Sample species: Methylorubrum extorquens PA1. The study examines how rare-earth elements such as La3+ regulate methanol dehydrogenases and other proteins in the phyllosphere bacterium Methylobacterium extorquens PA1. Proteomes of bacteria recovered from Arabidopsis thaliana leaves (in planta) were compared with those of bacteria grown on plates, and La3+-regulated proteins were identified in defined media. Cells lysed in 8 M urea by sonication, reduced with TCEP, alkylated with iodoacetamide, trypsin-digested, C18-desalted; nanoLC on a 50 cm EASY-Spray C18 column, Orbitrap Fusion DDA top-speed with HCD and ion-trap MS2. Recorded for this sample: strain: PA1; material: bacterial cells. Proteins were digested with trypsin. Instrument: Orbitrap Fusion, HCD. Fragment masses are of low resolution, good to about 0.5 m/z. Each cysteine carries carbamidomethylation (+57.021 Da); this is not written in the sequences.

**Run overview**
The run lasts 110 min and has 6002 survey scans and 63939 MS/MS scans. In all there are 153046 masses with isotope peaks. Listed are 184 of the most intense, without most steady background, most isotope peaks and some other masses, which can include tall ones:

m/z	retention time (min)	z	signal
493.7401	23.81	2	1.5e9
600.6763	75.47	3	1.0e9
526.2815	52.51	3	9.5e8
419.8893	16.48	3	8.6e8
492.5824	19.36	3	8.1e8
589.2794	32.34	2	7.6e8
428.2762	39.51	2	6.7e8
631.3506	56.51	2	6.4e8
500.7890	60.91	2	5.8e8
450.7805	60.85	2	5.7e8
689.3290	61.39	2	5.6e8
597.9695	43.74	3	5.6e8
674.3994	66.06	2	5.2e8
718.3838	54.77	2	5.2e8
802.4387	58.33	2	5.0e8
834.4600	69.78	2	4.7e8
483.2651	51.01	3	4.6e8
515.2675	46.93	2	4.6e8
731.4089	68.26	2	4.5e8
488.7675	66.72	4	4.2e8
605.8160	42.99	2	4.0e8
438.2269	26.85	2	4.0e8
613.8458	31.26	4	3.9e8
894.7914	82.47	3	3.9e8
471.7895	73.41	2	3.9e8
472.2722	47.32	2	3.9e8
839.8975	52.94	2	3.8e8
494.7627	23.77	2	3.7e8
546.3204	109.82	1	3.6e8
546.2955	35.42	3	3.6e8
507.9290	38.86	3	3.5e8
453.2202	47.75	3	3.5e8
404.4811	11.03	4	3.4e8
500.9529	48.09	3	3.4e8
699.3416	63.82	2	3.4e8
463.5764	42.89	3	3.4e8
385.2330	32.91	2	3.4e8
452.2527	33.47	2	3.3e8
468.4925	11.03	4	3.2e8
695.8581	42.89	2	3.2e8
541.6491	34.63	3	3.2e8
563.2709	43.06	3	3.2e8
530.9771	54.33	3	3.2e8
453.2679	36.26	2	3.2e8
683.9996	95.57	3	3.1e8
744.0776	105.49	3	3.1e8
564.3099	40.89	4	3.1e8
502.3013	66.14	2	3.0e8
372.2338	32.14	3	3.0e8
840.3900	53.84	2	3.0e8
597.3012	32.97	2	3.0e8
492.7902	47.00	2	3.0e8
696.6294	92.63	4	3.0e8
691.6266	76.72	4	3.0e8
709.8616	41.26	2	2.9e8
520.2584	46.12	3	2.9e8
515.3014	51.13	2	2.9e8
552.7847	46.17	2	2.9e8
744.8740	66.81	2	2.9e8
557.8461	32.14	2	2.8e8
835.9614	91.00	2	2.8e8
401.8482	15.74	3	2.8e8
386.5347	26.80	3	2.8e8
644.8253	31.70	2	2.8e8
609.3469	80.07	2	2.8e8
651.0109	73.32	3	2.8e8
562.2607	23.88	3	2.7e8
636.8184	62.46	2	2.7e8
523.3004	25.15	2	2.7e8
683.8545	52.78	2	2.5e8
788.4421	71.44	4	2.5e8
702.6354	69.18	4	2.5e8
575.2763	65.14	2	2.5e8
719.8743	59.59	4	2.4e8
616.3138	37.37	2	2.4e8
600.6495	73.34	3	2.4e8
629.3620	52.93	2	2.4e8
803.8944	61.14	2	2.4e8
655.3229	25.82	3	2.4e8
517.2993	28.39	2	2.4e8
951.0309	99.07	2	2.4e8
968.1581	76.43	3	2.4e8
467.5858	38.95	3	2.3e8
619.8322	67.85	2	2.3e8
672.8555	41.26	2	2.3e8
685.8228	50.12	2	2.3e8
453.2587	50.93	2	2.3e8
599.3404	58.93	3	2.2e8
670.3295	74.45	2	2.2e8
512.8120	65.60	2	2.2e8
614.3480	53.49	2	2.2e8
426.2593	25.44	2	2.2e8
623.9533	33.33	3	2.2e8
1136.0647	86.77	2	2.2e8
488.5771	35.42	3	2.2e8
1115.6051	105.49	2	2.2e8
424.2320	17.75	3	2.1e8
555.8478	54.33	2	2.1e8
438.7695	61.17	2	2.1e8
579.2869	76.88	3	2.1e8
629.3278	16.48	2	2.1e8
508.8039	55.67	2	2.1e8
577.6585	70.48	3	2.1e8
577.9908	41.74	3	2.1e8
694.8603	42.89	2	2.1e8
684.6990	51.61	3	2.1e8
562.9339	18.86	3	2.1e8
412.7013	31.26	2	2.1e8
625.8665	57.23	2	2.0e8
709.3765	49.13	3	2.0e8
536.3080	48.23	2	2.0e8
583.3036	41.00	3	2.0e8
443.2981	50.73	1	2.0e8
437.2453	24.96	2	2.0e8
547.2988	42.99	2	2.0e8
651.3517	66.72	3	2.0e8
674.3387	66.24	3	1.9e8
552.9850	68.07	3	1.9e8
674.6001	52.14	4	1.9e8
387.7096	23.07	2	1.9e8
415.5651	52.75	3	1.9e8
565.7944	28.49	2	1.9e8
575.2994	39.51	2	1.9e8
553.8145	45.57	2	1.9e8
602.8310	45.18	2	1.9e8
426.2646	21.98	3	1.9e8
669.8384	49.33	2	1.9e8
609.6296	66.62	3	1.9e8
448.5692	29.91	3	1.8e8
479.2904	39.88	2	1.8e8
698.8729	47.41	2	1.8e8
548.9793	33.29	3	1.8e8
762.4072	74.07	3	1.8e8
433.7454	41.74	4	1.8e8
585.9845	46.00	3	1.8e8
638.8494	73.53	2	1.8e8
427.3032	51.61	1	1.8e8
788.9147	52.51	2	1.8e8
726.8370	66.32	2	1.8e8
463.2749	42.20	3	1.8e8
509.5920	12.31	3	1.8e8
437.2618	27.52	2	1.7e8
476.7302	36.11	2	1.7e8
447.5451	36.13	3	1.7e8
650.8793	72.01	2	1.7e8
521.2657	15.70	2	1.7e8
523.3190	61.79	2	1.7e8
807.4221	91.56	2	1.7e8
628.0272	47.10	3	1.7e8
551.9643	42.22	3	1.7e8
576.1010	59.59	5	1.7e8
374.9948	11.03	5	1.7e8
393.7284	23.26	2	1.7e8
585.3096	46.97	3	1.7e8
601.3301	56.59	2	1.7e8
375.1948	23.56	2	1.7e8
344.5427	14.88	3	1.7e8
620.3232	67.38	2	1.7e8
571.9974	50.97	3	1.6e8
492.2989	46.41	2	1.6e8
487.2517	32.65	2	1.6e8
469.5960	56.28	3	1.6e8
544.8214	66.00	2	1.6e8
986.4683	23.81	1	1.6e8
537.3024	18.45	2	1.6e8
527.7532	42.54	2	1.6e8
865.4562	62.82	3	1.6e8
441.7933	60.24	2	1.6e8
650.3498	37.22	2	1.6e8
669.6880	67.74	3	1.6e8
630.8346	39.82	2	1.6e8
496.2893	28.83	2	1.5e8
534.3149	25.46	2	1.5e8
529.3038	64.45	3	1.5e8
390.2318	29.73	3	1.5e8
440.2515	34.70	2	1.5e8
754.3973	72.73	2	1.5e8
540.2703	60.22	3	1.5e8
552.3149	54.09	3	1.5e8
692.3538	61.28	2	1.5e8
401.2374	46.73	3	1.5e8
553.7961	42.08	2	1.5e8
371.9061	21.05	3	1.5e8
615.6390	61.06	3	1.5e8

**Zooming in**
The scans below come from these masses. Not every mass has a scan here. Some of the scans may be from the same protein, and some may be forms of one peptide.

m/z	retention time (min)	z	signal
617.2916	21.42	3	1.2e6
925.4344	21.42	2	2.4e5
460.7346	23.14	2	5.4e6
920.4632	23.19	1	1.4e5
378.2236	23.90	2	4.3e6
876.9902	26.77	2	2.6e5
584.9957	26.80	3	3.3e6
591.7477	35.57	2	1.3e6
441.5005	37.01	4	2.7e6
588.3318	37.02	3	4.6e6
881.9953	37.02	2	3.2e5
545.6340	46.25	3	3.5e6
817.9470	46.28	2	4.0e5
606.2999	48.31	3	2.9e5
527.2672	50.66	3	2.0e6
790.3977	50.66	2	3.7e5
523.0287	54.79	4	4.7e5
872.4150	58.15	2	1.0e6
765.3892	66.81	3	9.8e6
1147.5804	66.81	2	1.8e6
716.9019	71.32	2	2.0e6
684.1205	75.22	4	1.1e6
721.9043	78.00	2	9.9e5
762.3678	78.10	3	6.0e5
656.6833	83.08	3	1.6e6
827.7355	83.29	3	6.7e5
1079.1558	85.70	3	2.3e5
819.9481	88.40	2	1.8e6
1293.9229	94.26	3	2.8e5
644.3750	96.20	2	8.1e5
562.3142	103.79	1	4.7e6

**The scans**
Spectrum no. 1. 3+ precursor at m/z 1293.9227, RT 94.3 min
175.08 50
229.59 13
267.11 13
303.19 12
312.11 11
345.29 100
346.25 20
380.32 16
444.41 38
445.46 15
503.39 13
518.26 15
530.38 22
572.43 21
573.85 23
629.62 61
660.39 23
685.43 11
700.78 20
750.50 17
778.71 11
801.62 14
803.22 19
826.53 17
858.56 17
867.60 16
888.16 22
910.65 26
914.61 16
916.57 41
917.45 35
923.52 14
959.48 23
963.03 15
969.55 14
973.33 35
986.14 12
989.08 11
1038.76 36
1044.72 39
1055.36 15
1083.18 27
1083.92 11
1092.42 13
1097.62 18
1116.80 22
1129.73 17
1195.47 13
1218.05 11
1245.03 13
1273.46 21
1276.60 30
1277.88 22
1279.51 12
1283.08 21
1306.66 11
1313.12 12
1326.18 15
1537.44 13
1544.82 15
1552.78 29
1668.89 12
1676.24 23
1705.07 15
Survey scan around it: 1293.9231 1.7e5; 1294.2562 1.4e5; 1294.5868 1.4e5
Matched peaks: no ion series assigned
Ranking: unidentified

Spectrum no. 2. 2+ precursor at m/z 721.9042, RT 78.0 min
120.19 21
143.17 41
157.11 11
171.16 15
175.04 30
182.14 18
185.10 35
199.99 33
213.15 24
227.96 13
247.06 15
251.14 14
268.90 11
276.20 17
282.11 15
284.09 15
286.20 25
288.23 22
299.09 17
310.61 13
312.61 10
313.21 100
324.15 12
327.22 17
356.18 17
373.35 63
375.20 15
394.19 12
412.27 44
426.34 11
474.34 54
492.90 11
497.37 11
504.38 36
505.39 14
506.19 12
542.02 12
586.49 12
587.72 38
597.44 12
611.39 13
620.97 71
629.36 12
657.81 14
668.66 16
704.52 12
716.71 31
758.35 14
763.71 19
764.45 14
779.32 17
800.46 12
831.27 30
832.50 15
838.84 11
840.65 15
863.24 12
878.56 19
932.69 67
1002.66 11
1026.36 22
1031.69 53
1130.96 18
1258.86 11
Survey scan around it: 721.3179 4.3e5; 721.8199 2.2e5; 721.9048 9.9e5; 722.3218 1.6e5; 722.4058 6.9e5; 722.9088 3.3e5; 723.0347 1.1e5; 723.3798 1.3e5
Matched peaks: a2+ or y1-H2O+ 157.11, y1+ 175.04, b2+ 185.10, y2+ 288.23, b3+ 313.21, b4-H2O+ 394.19, b4+ 412.27, y3+ 474.34, y5+ 716.71, y6+ 831.27, y7+ 932.69, y8+ 1031.69, y10+ 1258.86
Ranking:
1) LAQVVTDEIWLR: 99%
Source protein: Transcriptional regulator, XRE family (Mchl_4134, B7KZZ7, Methylorubrum extorquens)

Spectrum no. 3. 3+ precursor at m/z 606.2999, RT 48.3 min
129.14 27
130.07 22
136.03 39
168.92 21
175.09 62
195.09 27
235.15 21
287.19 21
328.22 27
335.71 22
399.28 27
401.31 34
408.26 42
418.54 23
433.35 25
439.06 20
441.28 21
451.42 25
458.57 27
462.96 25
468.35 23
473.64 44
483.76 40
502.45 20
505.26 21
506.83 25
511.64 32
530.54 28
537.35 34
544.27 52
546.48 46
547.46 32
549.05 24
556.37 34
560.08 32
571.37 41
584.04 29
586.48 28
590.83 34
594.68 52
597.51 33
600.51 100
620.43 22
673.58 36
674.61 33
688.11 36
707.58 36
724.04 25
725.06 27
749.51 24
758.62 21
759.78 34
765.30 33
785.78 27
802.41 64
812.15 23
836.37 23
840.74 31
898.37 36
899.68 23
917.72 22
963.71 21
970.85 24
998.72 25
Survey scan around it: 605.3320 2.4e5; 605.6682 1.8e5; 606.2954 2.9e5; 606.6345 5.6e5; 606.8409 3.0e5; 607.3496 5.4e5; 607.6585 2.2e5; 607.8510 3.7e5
Matched peaks: y1-H2O+ 129.14, immonium Y 136.03, b2+ 195.09, b8-H2O++ 399.28, b8++ 408.26, y8++ 451.42, y10++ 530.54, y5+ 544.27, b5+ 586.48, p-H2O+++ 600.51, y6+ 673.58, y7+ 802.41, y15++ 812.15, b16++ 836.37, y16++ 840.74
Ranking:
1) HGYLDGDGTVEEALGRK: 99%
Source protein: Alpha-ketoglutarate permease (KEC54_26795, A0AAX3WE63, Methylorubrum extorquens)

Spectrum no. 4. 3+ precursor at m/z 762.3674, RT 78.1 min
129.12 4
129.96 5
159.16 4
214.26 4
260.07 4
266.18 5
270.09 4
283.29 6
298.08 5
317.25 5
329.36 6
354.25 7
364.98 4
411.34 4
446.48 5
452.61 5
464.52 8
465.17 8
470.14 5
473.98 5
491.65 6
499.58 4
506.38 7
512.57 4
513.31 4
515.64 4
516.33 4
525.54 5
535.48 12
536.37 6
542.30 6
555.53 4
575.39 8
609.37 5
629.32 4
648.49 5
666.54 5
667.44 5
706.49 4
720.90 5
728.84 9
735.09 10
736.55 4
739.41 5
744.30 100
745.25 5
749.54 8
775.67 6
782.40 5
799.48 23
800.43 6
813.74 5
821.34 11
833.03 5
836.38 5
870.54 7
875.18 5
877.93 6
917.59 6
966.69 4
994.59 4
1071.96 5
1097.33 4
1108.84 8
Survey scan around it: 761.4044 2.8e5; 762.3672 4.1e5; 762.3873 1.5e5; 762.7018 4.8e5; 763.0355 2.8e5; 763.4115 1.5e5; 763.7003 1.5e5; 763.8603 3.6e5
Matched peaks: y3+ 317.25, y4+ 464.52, y5+ 535.48, y5+ isotope 536.37, y6+ 648.49, y14-H2O++ 735.09, y14++ 744.30, y7+ 749.54, b8+ 799.48, b8+ isotope 800.43
Ranking:
1) MQADPNAAPPALDDETLAFAAR: 90%
Source protein: Uncharacterized protein (BK022_19630, A0A1S1P2M4, Methylorubrum extorquens)

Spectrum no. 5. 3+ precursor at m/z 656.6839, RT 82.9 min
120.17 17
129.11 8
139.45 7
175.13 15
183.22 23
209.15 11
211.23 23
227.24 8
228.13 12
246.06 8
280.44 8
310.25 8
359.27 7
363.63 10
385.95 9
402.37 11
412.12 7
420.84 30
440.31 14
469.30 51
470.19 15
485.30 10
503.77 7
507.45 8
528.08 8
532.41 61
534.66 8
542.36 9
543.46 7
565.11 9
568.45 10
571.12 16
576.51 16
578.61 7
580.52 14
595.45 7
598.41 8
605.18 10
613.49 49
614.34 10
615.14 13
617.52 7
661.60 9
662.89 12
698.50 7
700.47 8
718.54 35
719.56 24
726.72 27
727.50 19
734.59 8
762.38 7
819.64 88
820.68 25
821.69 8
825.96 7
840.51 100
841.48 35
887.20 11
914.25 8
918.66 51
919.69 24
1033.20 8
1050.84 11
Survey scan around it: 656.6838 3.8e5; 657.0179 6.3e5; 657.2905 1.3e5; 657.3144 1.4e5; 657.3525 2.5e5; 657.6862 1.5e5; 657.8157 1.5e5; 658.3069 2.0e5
Matched peaks: immonium F 120.17, y1+ 175.13, b2+ 209.15, b3+ 280.44, b8++ 420.84, b9++ 469.30, y9-H2O++ 507.45, y4+ 532.41, b5+ 542.36, y10++ 565.11, b6-H2O+ 595.45, b6+ 613.49, b6+ isotope 614.34, y5+ 661.60, a7+ 698.50, y6-H2O+ 700.47, y6+ 718.54, y7+ 819.64, y7+ isotope 820.68, b8+ 840.51, b8+ isotope 841.48, y8+ 918.66, y8+ isotope 919.69, b10+ 1050.84
Ranking:
1) AHADFALNPLVTGEPFIR: 99%
Source protein: Transcriptional regulator, XRE family (Mchl_4134, B7KZZ7, Methylorubrum extorquens)

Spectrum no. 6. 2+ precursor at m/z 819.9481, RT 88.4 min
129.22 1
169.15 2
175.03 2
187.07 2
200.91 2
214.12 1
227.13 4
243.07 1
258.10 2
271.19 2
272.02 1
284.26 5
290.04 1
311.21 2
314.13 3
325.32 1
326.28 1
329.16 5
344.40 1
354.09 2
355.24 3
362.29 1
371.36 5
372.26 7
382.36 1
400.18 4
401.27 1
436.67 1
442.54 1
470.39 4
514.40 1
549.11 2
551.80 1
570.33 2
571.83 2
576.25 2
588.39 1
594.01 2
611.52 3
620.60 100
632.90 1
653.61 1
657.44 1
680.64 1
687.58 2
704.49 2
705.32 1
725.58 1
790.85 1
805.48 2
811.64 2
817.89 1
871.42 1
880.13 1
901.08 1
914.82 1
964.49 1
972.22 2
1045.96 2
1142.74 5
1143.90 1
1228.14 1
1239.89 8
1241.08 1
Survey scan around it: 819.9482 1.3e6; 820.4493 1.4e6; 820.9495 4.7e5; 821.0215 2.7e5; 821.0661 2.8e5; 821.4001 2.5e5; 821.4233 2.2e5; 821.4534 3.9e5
Matched peaks: b4+ 271.19, y3+ 371.36, a5+ 372.26, b5+ 400.18, b5+ isotope 401.27, y4+ 470.39, y11-H2O++ 611.52, y11++ 620.60, y7+ 811.64, y10+ 1142.74, y10+ isotope 1143.90, y11+ 1239.89, y11+ isotope 1241.08
Ranking:
1) AAAGEPPSFLDIVPVR: 99%
Source protein: 5-hydroxyisourate hydrolase (uraH, A0AAX3WMU7, Methylorubrum extorquens)

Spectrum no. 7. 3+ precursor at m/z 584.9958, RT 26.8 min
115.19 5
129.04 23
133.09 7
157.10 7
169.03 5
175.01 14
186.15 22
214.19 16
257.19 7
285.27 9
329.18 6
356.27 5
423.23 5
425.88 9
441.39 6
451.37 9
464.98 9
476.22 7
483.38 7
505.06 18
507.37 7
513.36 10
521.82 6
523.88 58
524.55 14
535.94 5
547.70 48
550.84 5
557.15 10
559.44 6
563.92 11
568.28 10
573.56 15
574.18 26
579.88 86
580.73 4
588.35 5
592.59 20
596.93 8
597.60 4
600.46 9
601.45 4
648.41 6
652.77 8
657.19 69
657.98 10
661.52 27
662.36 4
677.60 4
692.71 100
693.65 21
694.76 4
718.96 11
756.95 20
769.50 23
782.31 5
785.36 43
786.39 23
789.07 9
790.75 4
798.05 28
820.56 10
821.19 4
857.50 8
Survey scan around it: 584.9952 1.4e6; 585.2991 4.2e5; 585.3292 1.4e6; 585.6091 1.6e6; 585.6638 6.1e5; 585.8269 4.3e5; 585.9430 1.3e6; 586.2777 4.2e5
Matched peaks: y1+ 175.01, a3+ 214.19, y2-NH3+ 257.19, b5-H2O+ 423.23, b5+ 441.39, b14+++ 451.37, y9++ 464.98, y16+++ 523.88, y11++ 557.15, y6-H2O+ 568.28, y12++ 592.59, y13++ 657.19, y14++ 692.71, y16++ 785.36, y17++ 820.56
Ranking:
1) LAGKAEAALGERPSGAVR: 99%
Source protein: Uncharacterized protein (TK0001_2953, A0A2N9AQB6, Methylorubrum extorquens)

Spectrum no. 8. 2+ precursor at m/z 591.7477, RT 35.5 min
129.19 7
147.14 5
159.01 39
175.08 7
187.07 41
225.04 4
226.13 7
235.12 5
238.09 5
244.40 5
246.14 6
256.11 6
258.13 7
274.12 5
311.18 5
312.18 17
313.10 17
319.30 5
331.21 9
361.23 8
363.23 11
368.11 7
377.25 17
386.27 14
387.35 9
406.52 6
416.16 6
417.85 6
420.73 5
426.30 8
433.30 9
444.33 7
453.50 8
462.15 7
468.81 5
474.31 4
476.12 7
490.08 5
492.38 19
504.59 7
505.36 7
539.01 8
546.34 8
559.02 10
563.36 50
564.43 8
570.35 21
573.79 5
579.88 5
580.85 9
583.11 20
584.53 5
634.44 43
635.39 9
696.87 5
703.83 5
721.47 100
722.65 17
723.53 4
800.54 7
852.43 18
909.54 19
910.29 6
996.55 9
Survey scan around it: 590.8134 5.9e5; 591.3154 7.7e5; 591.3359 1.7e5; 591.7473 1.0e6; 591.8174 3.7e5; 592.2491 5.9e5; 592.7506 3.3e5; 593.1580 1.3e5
Matched peaks: a2+ 159.01, y1+ 175.08, b2+ 187.07, b3-H2O+ 256.11, b3+ 274.12, b4+ 331.21, y7++ 361.23, y3+ 377.25, b5-H2O+ 444.33, b5+ 462.15, y4-H2O+ 474.31, y4+ 492.38, y5-NH3+ 546.34, y5+ 563.36, y5+ isotope 564.43, p-H2O++ 583.11, y6+ 634.44, y6+ isotope 635.39, y7+ 721.47, y7+ isotope 722.65, y8+ 852.43, y9+ 909.54, y10+ 996.55
Ranking:
1) DASGMSAADMAR: 99%
Source protein: Uncharacterized protein (BK022_19630, A0A1S1P2M4, Methylorubrum extorquens)

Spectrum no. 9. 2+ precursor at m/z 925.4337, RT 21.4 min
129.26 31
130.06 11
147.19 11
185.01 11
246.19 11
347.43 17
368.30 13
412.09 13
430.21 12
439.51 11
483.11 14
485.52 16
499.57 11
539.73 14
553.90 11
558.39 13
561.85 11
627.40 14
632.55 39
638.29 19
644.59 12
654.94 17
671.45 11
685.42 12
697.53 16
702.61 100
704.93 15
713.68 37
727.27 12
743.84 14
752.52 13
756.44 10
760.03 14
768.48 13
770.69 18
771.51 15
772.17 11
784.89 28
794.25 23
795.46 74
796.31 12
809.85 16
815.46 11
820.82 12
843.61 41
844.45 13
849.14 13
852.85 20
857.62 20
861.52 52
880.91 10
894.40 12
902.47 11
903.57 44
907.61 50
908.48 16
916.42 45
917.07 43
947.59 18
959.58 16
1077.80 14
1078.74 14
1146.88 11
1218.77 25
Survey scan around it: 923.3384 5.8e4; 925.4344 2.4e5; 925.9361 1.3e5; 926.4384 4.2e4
Matched peaks: y1-H2O+ 129.26, y1+ 147.19, y3+ 347.43, b5-H2O+ 558.39, y6+ 632.55, y12++ 638.29, y13++ 702.61, y14++ 760.03, y15++ 795.46, y9+ 903.57, p-H2O++ 916.42, b8+ 947.59, y11+ 1146.88, b11+ 1218.77
Ranking:
1) MEADEQSRPSSPSTTVK: 99%
Source protein: Transcriptional regulator, XRE family (Mchl_4134, B7KZZ7, Methylorubrum extorquens)

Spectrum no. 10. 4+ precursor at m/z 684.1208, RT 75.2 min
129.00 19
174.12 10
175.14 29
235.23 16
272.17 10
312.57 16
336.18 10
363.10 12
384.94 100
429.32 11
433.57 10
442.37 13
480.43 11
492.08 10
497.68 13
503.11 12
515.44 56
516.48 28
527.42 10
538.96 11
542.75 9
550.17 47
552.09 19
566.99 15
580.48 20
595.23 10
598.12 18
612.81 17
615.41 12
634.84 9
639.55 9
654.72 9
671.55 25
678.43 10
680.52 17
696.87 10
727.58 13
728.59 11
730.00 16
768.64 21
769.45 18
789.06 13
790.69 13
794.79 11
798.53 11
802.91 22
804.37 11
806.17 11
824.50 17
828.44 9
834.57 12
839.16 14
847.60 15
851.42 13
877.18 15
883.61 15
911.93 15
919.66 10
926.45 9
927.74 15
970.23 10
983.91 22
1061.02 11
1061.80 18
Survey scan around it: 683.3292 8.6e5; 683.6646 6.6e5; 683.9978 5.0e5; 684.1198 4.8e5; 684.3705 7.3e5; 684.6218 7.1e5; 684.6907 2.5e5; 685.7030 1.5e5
Matched peaks: y1+ 175.14, y7++ 384.94, b4+ 442.37, y4+ 515.44, a5+ 527.42, y12++ 639.55, y6+ 671.55, y7+ 768.64, y16++ 847.60, y8+ 883.61
Ranking:
1) IKEALEGEGIVFLGHDAADPGVQLVR: 90%
Source protein: Transcriptional regulator, XRE family (Mchl_4134, B7KZZ7, Methylorubrum extorquens)

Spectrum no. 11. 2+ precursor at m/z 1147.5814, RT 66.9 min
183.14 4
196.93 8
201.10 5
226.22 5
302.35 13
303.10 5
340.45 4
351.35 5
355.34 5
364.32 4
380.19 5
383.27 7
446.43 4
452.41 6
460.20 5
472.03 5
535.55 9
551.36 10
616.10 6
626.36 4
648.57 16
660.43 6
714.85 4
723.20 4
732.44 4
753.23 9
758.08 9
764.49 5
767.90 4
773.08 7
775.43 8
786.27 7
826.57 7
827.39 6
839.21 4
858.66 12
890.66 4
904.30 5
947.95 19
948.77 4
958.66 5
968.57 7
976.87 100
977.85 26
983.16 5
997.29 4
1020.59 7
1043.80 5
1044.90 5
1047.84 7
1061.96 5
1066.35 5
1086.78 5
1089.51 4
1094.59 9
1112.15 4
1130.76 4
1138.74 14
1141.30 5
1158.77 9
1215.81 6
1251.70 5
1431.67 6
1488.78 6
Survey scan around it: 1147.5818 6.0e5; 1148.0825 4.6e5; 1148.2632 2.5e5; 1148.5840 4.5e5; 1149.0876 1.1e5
Matched peaks: b2-H2O+ 183.14, b2+ 201.10, b3+ 302.35, y3+ 351.35, b4-H2O+ 383.27, y5+ 551.36, y6+ 648.57, b7-H2O+ 732.44, y15++ 773.08, y8+ 858.66, y17++ 904.30, y18++ 947.95, y19++ 997.29, y10+ 1043.80, y20++ 1047.84, p-H2O++ 1138.74, y11+ 1158.77, y12+ 1215.81, b12+ 1251.70
Ranking:
1) AETVSVYLTDGDGKPLPAEGFK: 99%
Source protein: Uncharacterized protein (TK0001_2953, A0A2N9AQB6, Methylorubrum extorquens)

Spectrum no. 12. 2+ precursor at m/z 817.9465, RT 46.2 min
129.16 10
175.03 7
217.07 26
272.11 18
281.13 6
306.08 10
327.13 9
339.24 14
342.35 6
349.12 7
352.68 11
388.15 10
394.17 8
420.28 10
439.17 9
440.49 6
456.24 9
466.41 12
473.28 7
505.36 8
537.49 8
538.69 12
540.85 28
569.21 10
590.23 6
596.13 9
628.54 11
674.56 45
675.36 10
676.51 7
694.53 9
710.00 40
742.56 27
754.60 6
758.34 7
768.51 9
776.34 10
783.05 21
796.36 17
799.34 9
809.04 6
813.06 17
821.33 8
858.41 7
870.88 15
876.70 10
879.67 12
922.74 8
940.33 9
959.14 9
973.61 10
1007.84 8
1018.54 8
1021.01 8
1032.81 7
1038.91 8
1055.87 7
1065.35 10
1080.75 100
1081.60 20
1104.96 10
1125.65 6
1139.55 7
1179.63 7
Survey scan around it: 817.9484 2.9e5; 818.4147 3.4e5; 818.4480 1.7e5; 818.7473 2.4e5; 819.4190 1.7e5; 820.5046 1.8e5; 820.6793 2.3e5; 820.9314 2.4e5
Matched peaks: b2+ 217.07, b5+ 456.24, b6-H2O+ 537.49, y6+ 628.54, y13++ 674.56, y14++ 710.00, y7+ 742.56, p-H2O++ 809.04, y8+ 870.88, b9-NH3+ 876.70, b10+ 1007.84, y10+ 1080.75, y10+ isotope 1081.60, b11+ 1104.96
Ranking:
1) TDAPAVPLKNPGLADR: 99%
Source protein: Methyltransferase type 11 (BK022_08020, A0A1S1P267, Methylorubrum extorquens)

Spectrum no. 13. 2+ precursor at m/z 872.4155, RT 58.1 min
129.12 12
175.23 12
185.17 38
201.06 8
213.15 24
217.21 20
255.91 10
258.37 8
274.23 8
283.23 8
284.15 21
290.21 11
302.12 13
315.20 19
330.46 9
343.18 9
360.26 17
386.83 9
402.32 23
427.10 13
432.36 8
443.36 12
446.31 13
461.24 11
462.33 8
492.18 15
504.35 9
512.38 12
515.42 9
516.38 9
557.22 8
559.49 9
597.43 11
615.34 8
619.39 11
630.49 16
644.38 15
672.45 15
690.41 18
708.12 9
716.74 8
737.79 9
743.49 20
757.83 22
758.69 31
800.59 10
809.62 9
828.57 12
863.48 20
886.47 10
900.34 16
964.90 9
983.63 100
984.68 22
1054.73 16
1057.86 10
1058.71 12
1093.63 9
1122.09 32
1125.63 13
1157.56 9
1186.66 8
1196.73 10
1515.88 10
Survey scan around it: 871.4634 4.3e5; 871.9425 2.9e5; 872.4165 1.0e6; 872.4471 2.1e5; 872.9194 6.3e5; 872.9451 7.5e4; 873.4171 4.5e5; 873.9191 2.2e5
Matched peaks: y1+ 175.23, a2+ 217.21, y2+ 290.21, y3-H2O+ or b3-NH3+ 343.18, b3+ 360.26, y4+ 432.36, b4-H2O+ 443.36, b4+ 461.24, b6+ 619.39, b7-H2O+ 672.45, b7+ 690.41, b8-H2O+ 743.49, p-H2O++ 863.48, y8+ 886.47, y9+ 983.63, y9+ isotope 984.68, y10+ 1054.73, y11+ 1125.63, y12+ 1196.73
Ranking:
1) MLDTSAAAPPLDEAADR: 99%
Source protein: Alpha-ketoglutarate permease (KEC54_26795, A0AAX3WE63, Methylorubrum extorquens)

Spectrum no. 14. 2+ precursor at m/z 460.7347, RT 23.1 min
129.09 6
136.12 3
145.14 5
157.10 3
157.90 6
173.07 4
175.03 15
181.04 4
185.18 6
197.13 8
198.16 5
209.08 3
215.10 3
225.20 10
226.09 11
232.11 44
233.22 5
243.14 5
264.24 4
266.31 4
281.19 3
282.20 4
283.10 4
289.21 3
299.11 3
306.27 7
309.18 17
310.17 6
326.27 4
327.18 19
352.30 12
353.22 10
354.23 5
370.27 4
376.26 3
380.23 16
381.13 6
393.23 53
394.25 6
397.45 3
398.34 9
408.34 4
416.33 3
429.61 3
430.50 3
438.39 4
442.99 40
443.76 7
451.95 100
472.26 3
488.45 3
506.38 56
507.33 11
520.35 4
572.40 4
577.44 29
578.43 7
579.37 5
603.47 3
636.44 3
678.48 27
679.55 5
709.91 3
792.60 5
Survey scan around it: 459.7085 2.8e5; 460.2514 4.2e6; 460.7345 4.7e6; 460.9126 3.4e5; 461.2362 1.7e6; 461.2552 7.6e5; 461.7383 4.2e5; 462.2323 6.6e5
Matched peaks: y1+ 175.03, b2-H2O+ 225.20, b2-NH3+ 226.09, b2+ 243.14, y2+ 306.27, b3-H2O+ 326.27, b3-NH3+ 327.18, y3-NH3+ 376.26, y3+ 393.23, y3+ isotope 394.25, b4-NH3+ 398.34, p-H2O++ 451.95, y4-H2O+ 488.45, y4+ 506.38, y4+ isotope 507.33, y5+ 577.44, y5+ isotope 578.43, y6+ 678.48, y6+ isotope 679.55
Ranking:
1) QNTALSMR: 99%
Source protein: Succinate dehydrogenase hydrophobic membrane anchor subunit (sdhD, Q84FZ4, Methylorubrum extorquens)

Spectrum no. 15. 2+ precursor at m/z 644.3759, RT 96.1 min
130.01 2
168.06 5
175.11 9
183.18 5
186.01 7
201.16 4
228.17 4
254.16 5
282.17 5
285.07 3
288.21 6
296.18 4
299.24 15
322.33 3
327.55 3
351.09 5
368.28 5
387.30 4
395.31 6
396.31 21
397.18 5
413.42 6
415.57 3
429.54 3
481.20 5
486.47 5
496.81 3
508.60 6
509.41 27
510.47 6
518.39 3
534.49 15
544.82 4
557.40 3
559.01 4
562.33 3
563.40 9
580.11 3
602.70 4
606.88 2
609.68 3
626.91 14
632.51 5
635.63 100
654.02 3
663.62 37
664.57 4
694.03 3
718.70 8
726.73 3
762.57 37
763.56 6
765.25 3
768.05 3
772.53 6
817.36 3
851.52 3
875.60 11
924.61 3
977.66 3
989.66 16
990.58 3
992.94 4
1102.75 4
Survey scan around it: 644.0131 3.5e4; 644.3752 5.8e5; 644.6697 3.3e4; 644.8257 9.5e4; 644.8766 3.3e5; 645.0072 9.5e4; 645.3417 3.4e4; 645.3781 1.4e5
Matched peaks: b2-H2O+ 168.06, y1+ 175.11, b2+ 186.01, b3-NH3+ 282.17, y2+ 288.21, b3+ 299.24, y3+ 387.30, b4-H2O+ 395.31, b4-NH3+ 396.31, b4-NH3+ isotope 397.18, b4+ 413.42, b5-NH3+ 509.41, b5-NH3+ isotope 510.47, y4+ 534.49, p-H2O++ 635.63, y5+ 663.62, y5+ isotope 664.57, y6+ 762.57, y6+ isotope 763.56, y7+ 875.60, y8+ 989.66, y8+ isotope 990.58, y9+ 1102.75
Ranking:
1) QGLNLVEFVLR: 99%
Source protein: Protein tyrosine phosphatase (BK022_13965, A0A1S1P6E7, Methylorubrum extorquens)

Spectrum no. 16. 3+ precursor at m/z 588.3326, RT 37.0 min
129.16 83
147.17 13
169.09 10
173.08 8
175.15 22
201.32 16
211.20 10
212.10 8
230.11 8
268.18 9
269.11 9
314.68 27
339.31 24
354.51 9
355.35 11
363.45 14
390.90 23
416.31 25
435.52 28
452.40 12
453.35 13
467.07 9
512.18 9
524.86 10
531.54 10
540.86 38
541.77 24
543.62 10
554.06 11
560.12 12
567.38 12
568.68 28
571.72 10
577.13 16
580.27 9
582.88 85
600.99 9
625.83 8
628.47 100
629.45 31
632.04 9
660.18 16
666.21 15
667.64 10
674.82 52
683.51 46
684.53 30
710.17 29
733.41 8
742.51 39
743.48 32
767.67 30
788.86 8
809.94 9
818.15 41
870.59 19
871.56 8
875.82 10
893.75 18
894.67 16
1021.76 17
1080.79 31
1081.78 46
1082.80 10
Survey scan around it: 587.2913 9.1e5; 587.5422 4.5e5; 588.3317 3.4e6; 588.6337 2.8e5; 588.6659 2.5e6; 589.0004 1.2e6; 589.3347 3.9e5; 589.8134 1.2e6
Against scan 12, the neutral mass is about 128.10 Da heavier. Recurring here: that scan's y6+, y7+, y8+, y10+, y13++ and y14++.
Matched peaks: b3++ 173.08, y1+ 175.15, b8++ 390.90, b4+ 416.31, y5+ 531.54, y10++ 540.86, b6-NH3+ 567.38, b11++ 568.68, y6+ 628.47, y6+ isotope 629.45, y13++ 674.82, b7+ 683.51, y14++ 710.17, y7+ 742.51, y15++ 767.67, y16++ 818.15, y8+ 870.59, y8+ isotope 871.56, b9+ 893.75, b10+ 1021.76, y10+ 1080.79
Ranking:
1) KTDAPAVPLKNPGLADR: 99%
Source protein: Methyltransferase type 11 (BK022_08020, A0A1S1P267, Methylorubrum extorquens)

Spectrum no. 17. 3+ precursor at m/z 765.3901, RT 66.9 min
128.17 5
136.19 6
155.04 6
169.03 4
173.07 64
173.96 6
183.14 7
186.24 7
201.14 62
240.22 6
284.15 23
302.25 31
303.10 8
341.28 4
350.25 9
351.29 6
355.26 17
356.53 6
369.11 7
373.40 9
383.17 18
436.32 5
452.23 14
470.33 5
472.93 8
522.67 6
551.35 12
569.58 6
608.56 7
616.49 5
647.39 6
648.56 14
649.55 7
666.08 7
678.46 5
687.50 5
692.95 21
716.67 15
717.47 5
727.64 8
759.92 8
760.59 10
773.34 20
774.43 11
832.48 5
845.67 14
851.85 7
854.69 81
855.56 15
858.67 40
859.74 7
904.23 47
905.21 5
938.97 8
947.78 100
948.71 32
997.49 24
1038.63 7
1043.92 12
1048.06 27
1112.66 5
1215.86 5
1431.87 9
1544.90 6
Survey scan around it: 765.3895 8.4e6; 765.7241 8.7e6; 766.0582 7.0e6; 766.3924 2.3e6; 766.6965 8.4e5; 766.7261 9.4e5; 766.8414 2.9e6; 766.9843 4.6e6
Same neutral mass as scan 11, at another charge and at about the same time. The peaks in common include scan 11's y6+, y8+, y10+, y12+, y15++, y17++, y18++ and y19++.
Matched peaks: immonium Y 136.19, a2+ 173.07, b2-H2O+ 183.14, b2+ 201.14, b3-H2O+ 284.15, b3+ 302.25, a4+ 373.40, b4-H2O+ 383.17, b5-H2O+ 470.33, y10++ 522.67, y5+ 551.35, y12++ 608.56, y6+ 648.56, y6+ isotope 649.55, y13++ 666.08, y20-H2O+++ 692.95, y14++ 716.67, y15++ 773.34, b8-H2O+ or y16-H2O++ 845.67, y16++ 854.69, y8+ 858.67, y8+ isotope 859.74, y17++ 904.23, y18-H2O++ or y18-NH3++ 938.97, y18++ 947.78, y19++ 997.49, y20-H2O++ 1038.63, y10+ 1043.92, y12+ 1215.86, y14+ 1431.87, y15+ 1544.90
Ranking:
1) AETVSVYLTDGDGKPLPAEGFK: 99%
Source protein: Uncharacterized protein (TK0001_2953, A0A2N9AQB6, Methylorubrum extorquens)

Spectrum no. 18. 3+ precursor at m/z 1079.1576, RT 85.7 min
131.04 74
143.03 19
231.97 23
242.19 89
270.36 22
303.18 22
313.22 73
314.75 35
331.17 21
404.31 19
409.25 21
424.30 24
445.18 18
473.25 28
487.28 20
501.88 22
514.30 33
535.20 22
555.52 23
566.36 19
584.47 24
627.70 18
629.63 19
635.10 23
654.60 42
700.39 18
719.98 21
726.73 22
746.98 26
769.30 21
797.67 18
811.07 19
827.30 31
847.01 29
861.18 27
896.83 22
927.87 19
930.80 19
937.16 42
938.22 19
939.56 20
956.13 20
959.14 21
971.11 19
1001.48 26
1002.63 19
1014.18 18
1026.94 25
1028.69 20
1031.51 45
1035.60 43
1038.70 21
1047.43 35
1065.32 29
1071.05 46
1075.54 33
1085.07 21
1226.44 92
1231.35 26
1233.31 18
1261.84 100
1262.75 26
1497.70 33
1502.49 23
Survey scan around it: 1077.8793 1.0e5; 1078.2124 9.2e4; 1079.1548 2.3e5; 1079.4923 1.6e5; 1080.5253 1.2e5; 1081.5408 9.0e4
Matched peaks: no ion series assigned
Ranking: not identified

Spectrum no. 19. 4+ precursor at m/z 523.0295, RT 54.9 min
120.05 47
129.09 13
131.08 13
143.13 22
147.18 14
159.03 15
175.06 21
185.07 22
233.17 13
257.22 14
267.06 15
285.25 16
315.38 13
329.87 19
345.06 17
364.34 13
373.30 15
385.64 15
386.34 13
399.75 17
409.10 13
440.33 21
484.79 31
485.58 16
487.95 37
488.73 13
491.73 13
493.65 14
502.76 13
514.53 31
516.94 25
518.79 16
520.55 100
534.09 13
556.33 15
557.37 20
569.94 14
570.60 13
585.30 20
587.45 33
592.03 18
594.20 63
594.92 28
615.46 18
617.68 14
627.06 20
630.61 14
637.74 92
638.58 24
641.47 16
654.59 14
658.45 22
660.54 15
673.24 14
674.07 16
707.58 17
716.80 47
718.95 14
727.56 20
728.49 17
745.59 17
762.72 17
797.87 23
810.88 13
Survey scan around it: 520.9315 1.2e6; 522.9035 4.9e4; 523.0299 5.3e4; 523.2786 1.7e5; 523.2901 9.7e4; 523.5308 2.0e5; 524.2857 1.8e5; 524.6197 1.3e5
Matched peaks: immonium F 120.05, y1+ 175.06, b6++ 329.87, b7++ 373.30, b4+ 440.33, y9++ 484.79, p-H2O++++ 518.79, y10++ 520.55, y6+ 570.60, b5+ 587.45, y11++ 594.20, y12++ 637.74, b6+ 658.45, y13++ 673.24, y14++ 716.80, b7+ 745.59
Ranking:
1) ARPDFASASFALREPGAAVR: 99%
Source protein: DUF2141 domain-containing protein (KEC54_18900, A0AAX3WCY5, Methylorubrum extorquens)

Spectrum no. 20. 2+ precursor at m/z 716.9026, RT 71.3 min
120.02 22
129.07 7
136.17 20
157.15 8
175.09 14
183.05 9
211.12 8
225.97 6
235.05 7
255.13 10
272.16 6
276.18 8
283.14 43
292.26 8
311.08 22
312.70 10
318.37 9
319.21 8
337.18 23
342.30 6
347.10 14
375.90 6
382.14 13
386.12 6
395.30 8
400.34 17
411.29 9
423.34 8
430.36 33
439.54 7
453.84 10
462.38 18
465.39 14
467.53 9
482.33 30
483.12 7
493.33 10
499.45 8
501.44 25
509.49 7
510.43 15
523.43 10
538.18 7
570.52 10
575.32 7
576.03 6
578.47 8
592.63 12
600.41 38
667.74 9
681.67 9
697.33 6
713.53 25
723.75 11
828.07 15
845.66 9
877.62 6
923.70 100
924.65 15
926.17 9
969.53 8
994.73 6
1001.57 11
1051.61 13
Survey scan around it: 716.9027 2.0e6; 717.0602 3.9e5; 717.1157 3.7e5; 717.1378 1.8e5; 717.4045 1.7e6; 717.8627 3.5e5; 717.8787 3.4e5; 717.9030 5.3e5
Matched peaks: immonium Y 136.17, y1-H2O+ 157.15, y1+ 175.09, y2+ 276.18, a2+ 283.14, b2+ 311.08, b3+ 382.14, a4+ 411.29, y4+ 430.36, y9++ 462.38, a5+ 482.33, y5+ 501.44, b5+ 510.43, y6+ 600.41, y7+ 713.53, y9+ 923.70, y9+ isotope 924.65, y10+ 994.73, y11+ 1051.61
Ranking:
1) FYAGAPLIVAPGTR: 99%
Source protein: Transcriptional regulator, XRE family (Mchl_4134, B7KZZ7, Methylorubrum extorquens)

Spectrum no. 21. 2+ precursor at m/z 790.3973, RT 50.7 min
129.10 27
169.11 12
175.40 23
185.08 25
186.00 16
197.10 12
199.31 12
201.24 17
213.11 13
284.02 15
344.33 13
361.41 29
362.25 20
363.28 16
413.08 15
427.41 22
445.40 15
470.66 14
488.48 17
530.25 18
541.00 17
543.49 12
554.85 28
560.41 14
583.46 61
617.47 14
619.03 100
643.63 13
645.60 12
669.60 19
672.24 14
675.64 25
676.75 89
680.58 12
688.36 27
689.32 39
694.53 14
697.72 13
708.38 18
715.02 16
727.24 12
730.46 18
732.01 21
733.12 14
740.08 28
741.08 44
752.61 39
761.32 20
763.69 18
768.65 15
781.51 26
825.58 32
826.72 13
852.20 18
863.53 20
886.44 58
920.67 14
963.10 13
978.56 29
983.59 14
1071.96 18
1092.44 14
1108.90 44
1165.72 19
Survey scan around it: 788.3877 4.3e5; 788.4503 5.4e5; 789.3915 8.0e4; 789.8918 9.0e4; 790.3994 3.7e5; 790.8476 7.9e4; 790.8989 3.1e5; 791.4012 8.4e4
Matched peaks: y1+ 175.40, a2+ 201.24, b3+ 344.33, y4+ 488.48, y10++ 583.46, y5+ 617.47, y11++ 619.03, y12++ 676.75, y6+ 688.36, y13++ 741.08, p-H2O++ 781.51, y7+ 825.58, y7+ isotope 826.72, b10+ 1092.44, y9+ 1108.90, y10+ 1165.72
Ranking:
1) VEDAGPWHAELVTR: 99%
Source protein: Uncharacterized protein (TK0001_2953, A0A2N9AQB6, Methylorubrum extorquens)

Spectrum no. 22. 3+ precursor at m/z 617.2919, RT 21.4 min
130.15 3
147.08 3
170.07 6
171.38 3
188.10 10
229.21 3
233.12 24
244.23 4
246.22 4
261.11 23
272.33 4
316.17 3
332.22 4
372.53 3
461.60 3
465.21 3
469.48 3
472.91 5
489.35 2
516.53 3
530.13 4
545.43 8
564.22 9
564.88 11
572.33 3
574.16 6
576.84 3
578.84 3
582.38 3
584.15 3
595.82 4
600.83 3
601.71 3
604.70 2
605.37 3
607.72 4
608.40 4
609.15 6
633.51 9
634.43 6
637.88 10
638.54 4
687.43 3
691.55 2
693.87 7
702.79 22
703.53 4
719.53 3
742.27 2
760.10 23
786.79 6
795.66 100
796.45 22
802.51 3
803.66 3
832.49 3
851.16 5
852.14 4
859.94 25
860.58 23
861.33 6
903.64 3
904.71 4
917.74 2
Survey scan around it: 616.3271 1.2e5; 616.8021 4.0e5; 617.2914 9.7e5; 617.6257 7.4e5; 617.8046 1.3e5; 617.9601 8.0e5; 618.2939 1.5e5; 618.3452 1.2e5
Same neutral mass as scan 9, at another charge and at about the same time. The peaks in common include scan 9's y1+, y12++, y13++, y14++ and y15++.
Matched peaks: y1+ 147.08, a2+ 233.12, y2+ 246.22, b2+ 261.11, b3+ 332.22, y11-H2O++ 564.88, y12++ 637.88, y13++ 702.79, y7+ 719.53, y14++ 760.10, y15++ 795.66, y16++ 859.94
Ranking:
1) MEADEQSRPSSPSTTVK: 99%
Source protein: Transcriptional regulator, XRE family (Mchl_4134, B7KZZ7, Methylorubrum extorquens)

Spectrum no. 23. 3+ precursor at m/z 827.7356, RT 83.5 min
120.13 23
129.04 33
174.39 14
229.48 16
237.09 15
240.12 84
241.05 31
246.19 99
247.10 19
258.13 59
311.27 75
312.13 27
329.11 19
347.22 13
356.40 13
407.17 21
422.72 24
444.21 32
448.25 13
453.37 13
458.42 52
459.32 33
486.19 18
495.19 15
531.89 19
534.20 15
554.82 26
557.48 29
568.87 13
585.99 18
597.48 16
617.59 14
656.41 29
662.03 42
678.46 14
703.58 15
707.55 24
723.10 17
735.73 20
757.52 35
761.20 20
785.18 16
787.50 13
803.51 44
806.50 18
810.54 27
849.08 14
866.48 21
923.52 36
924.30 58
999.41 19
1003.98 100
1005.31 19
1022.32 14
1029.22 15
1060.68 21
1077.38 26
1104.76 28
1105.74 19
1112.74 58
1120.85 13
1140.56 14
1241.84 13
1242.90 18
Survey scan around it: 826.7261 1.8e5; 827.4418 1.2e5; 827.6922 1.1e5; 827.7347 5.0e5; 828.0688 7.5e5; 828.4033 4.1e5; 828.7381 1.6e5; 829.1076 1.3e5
Matched peaks: immonium F 120.13, b2-H2O+ 240.12, y2+ 246.19, b2+ 258.13, b3-H2O+ 311.27, b3+ or y6++ 329.11, a4+ 448.25, y4+ 458.42, y5+ 557.48, y6+ 656.41, y14++ 785.18, y7+ 803.51, y15++ 866.48, y16++ 923.52, y18++ 1077.38, y10+ 1104.76, y10+ isotope 1105.74, y19++ 1112.74, y11+ 1241.84
Ranking:
1) EQAFCNYTILHDSVFVVPDAR: 99%
Source protein: Transcriptional regulator, XRE family (Mchl_4134, B7KZZ7, Methylorubrum extorquens)

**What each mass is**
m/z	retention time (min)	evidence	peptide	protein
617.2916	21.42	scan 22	MEADEQSRPSSPSTTVK	Transcriptional regulator, XRE family (B7KZZ7)
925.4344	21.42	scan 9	MEADEQSRPSSPSTTVK	Transcriptional regulator, XRE family (B7KZZ7)
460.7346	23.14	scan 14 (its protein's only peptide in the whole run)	QNTALSMR	sdhD (rests on one peptide)
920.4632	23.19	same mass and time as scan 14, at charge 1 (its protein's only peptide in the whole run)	QNTALSMR	sdhD (rests on one peptide)
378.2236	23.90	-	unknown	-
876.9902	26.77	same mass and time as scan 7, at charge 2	LAGKAEAALGERPSGAVR	Uncharacterized protein (A0A2N9AQB6)
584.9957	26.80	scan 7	LAGKAEAALGERPSGAVR	Uncharacterized protein (A0A2N9AQB6)
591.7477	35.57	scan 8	DASGMSAADMAR	Uncharacterized protein (A0A1S1P2M4)
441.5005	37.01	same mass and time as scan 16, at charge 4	KTDAPAVPLKNPGLADR	Methyltransferase type 11 (A0A1S1P267)
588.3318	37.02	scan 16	KTDAPAVPLKNPGLADR	Methyltransferase type 11 (A0A1S1P267)
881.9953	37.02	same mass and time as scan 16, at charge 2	KTDAPAVPLKNPGLADR	Methyltransferase type 11 (A0A1S1P267)
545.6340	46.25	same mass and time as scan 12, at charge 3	TDAPAVPLKNPGLADR	Methyltransferase type 11 (A0A1S1P267)
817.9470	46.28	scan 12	TDAPAVPLKNPGLADR	Methyltransferase type 11 (A0A1S1P267)
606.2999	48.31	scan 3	HGYLDGDGTVEEALGRK	Alpha-ketoglutarate permease (A0AAX3WE63)
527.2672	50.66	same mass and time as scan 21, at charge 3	VEDAGPWHAELVTR	Uncharacterized protein (A0A2N9AQB6)
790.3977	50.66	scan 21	VEDAGPWHAELVTR	Uncharacterized protein (A0A2N9AQB6)
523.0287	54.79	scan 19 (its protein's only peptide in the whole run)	ARPDFASASFALREPGAAVR	DUF2141 domain-containing protein (A0AAX3WCY5) (rests on one peptide)
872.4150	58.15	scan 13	MLDTSAAAPPLDEAADR	Alpha-ketoglutarate permease (A0AAX3WE63)
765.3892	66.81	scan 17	AETVSVYLTDGDGKPLPAEGFK	Uncharacterized protein (A0A2N9AQB6)
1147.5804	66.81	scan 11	AETVSVYLTDGDGKPLPAEGFK	Uncharacterized protein (A0A2N9AQB6)
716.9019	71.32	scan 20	FYAGAPLIVAPGTR	Transcriptional regulator, XRE family (B7KZZ7)
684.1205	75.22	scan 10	IKEALEGEGIVFLGHDAADPGVQLVR	Transcriptional regulator, XRE family (B7KZZ7)
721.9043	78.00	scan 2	LAQVVTDEIWLR	Transcriptional regulator, XRE family (B7KZZ7)
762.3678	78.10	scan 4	MQADPNAAPPALDDETLAFAAR	Uncharacterized protein (A0A1S1P2M4)
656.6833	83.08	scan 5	AHADFALNPLVTGEPFIR	Transcriptional regulator, XRE family (B7KZZ7)
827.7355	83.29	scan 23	EQAFCNYTILHDSVFVVPDAR	Transcriptional regulator, XRE family (B7KZZ7)
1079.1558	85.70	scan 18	unknown	-
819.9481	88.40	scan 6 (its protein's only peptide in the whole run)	AAAGEPPSFLDIVPVR	uraH (rests on one peptide)
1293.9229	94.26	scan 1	unknown	-
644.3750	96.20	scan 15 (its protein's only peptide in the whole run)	QGLNLVEFVLR	Protein tyrosine phosphatase (A0A1S1P6E7) (rests on one peptide)
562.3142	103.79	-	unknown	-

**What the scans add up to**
- Scans 2, 5, 9, 10, 20, 22 and 23: 6 peptides of Transcriptional regulator, XRE family (Mchl_4134, B7KZZ7, Methylorubrum extorquens). These scans cover residues 70-122, 147-158 and 217-259 of its 267 residues.
- Scans 3 and 13: 2 peptides of Alpha-ketoglutarate permease (KEC54_26795, A0AAX3WE63, Methylorubrum extorquens). These scans cover residues 1-17 and 429-445 of its 451 residues.
- Scans 4 and 8: 2 peptides of Uncharacterized protein (BK022_19630, A0A1S1P2M4, Methylorubrum extorquens). These scans cover residues 16-37 and 163-174 of its 194 residues.
- Scans 7, 11, 17 and 21: 3 peptides of Uncharacterized protein (TK0001_2953, A0A2N9AQB6, Methylorubrum extorquens). These scans cover residues 36-71 and 94-111 of its 125 residues.
- Scans 12 and 16: 2 peptides of Methyltransferase type 11 (BK022_08020, A0A1S1P267, Methylorubrum extorquens). These scans cover residues 264-280 of its 323 residues.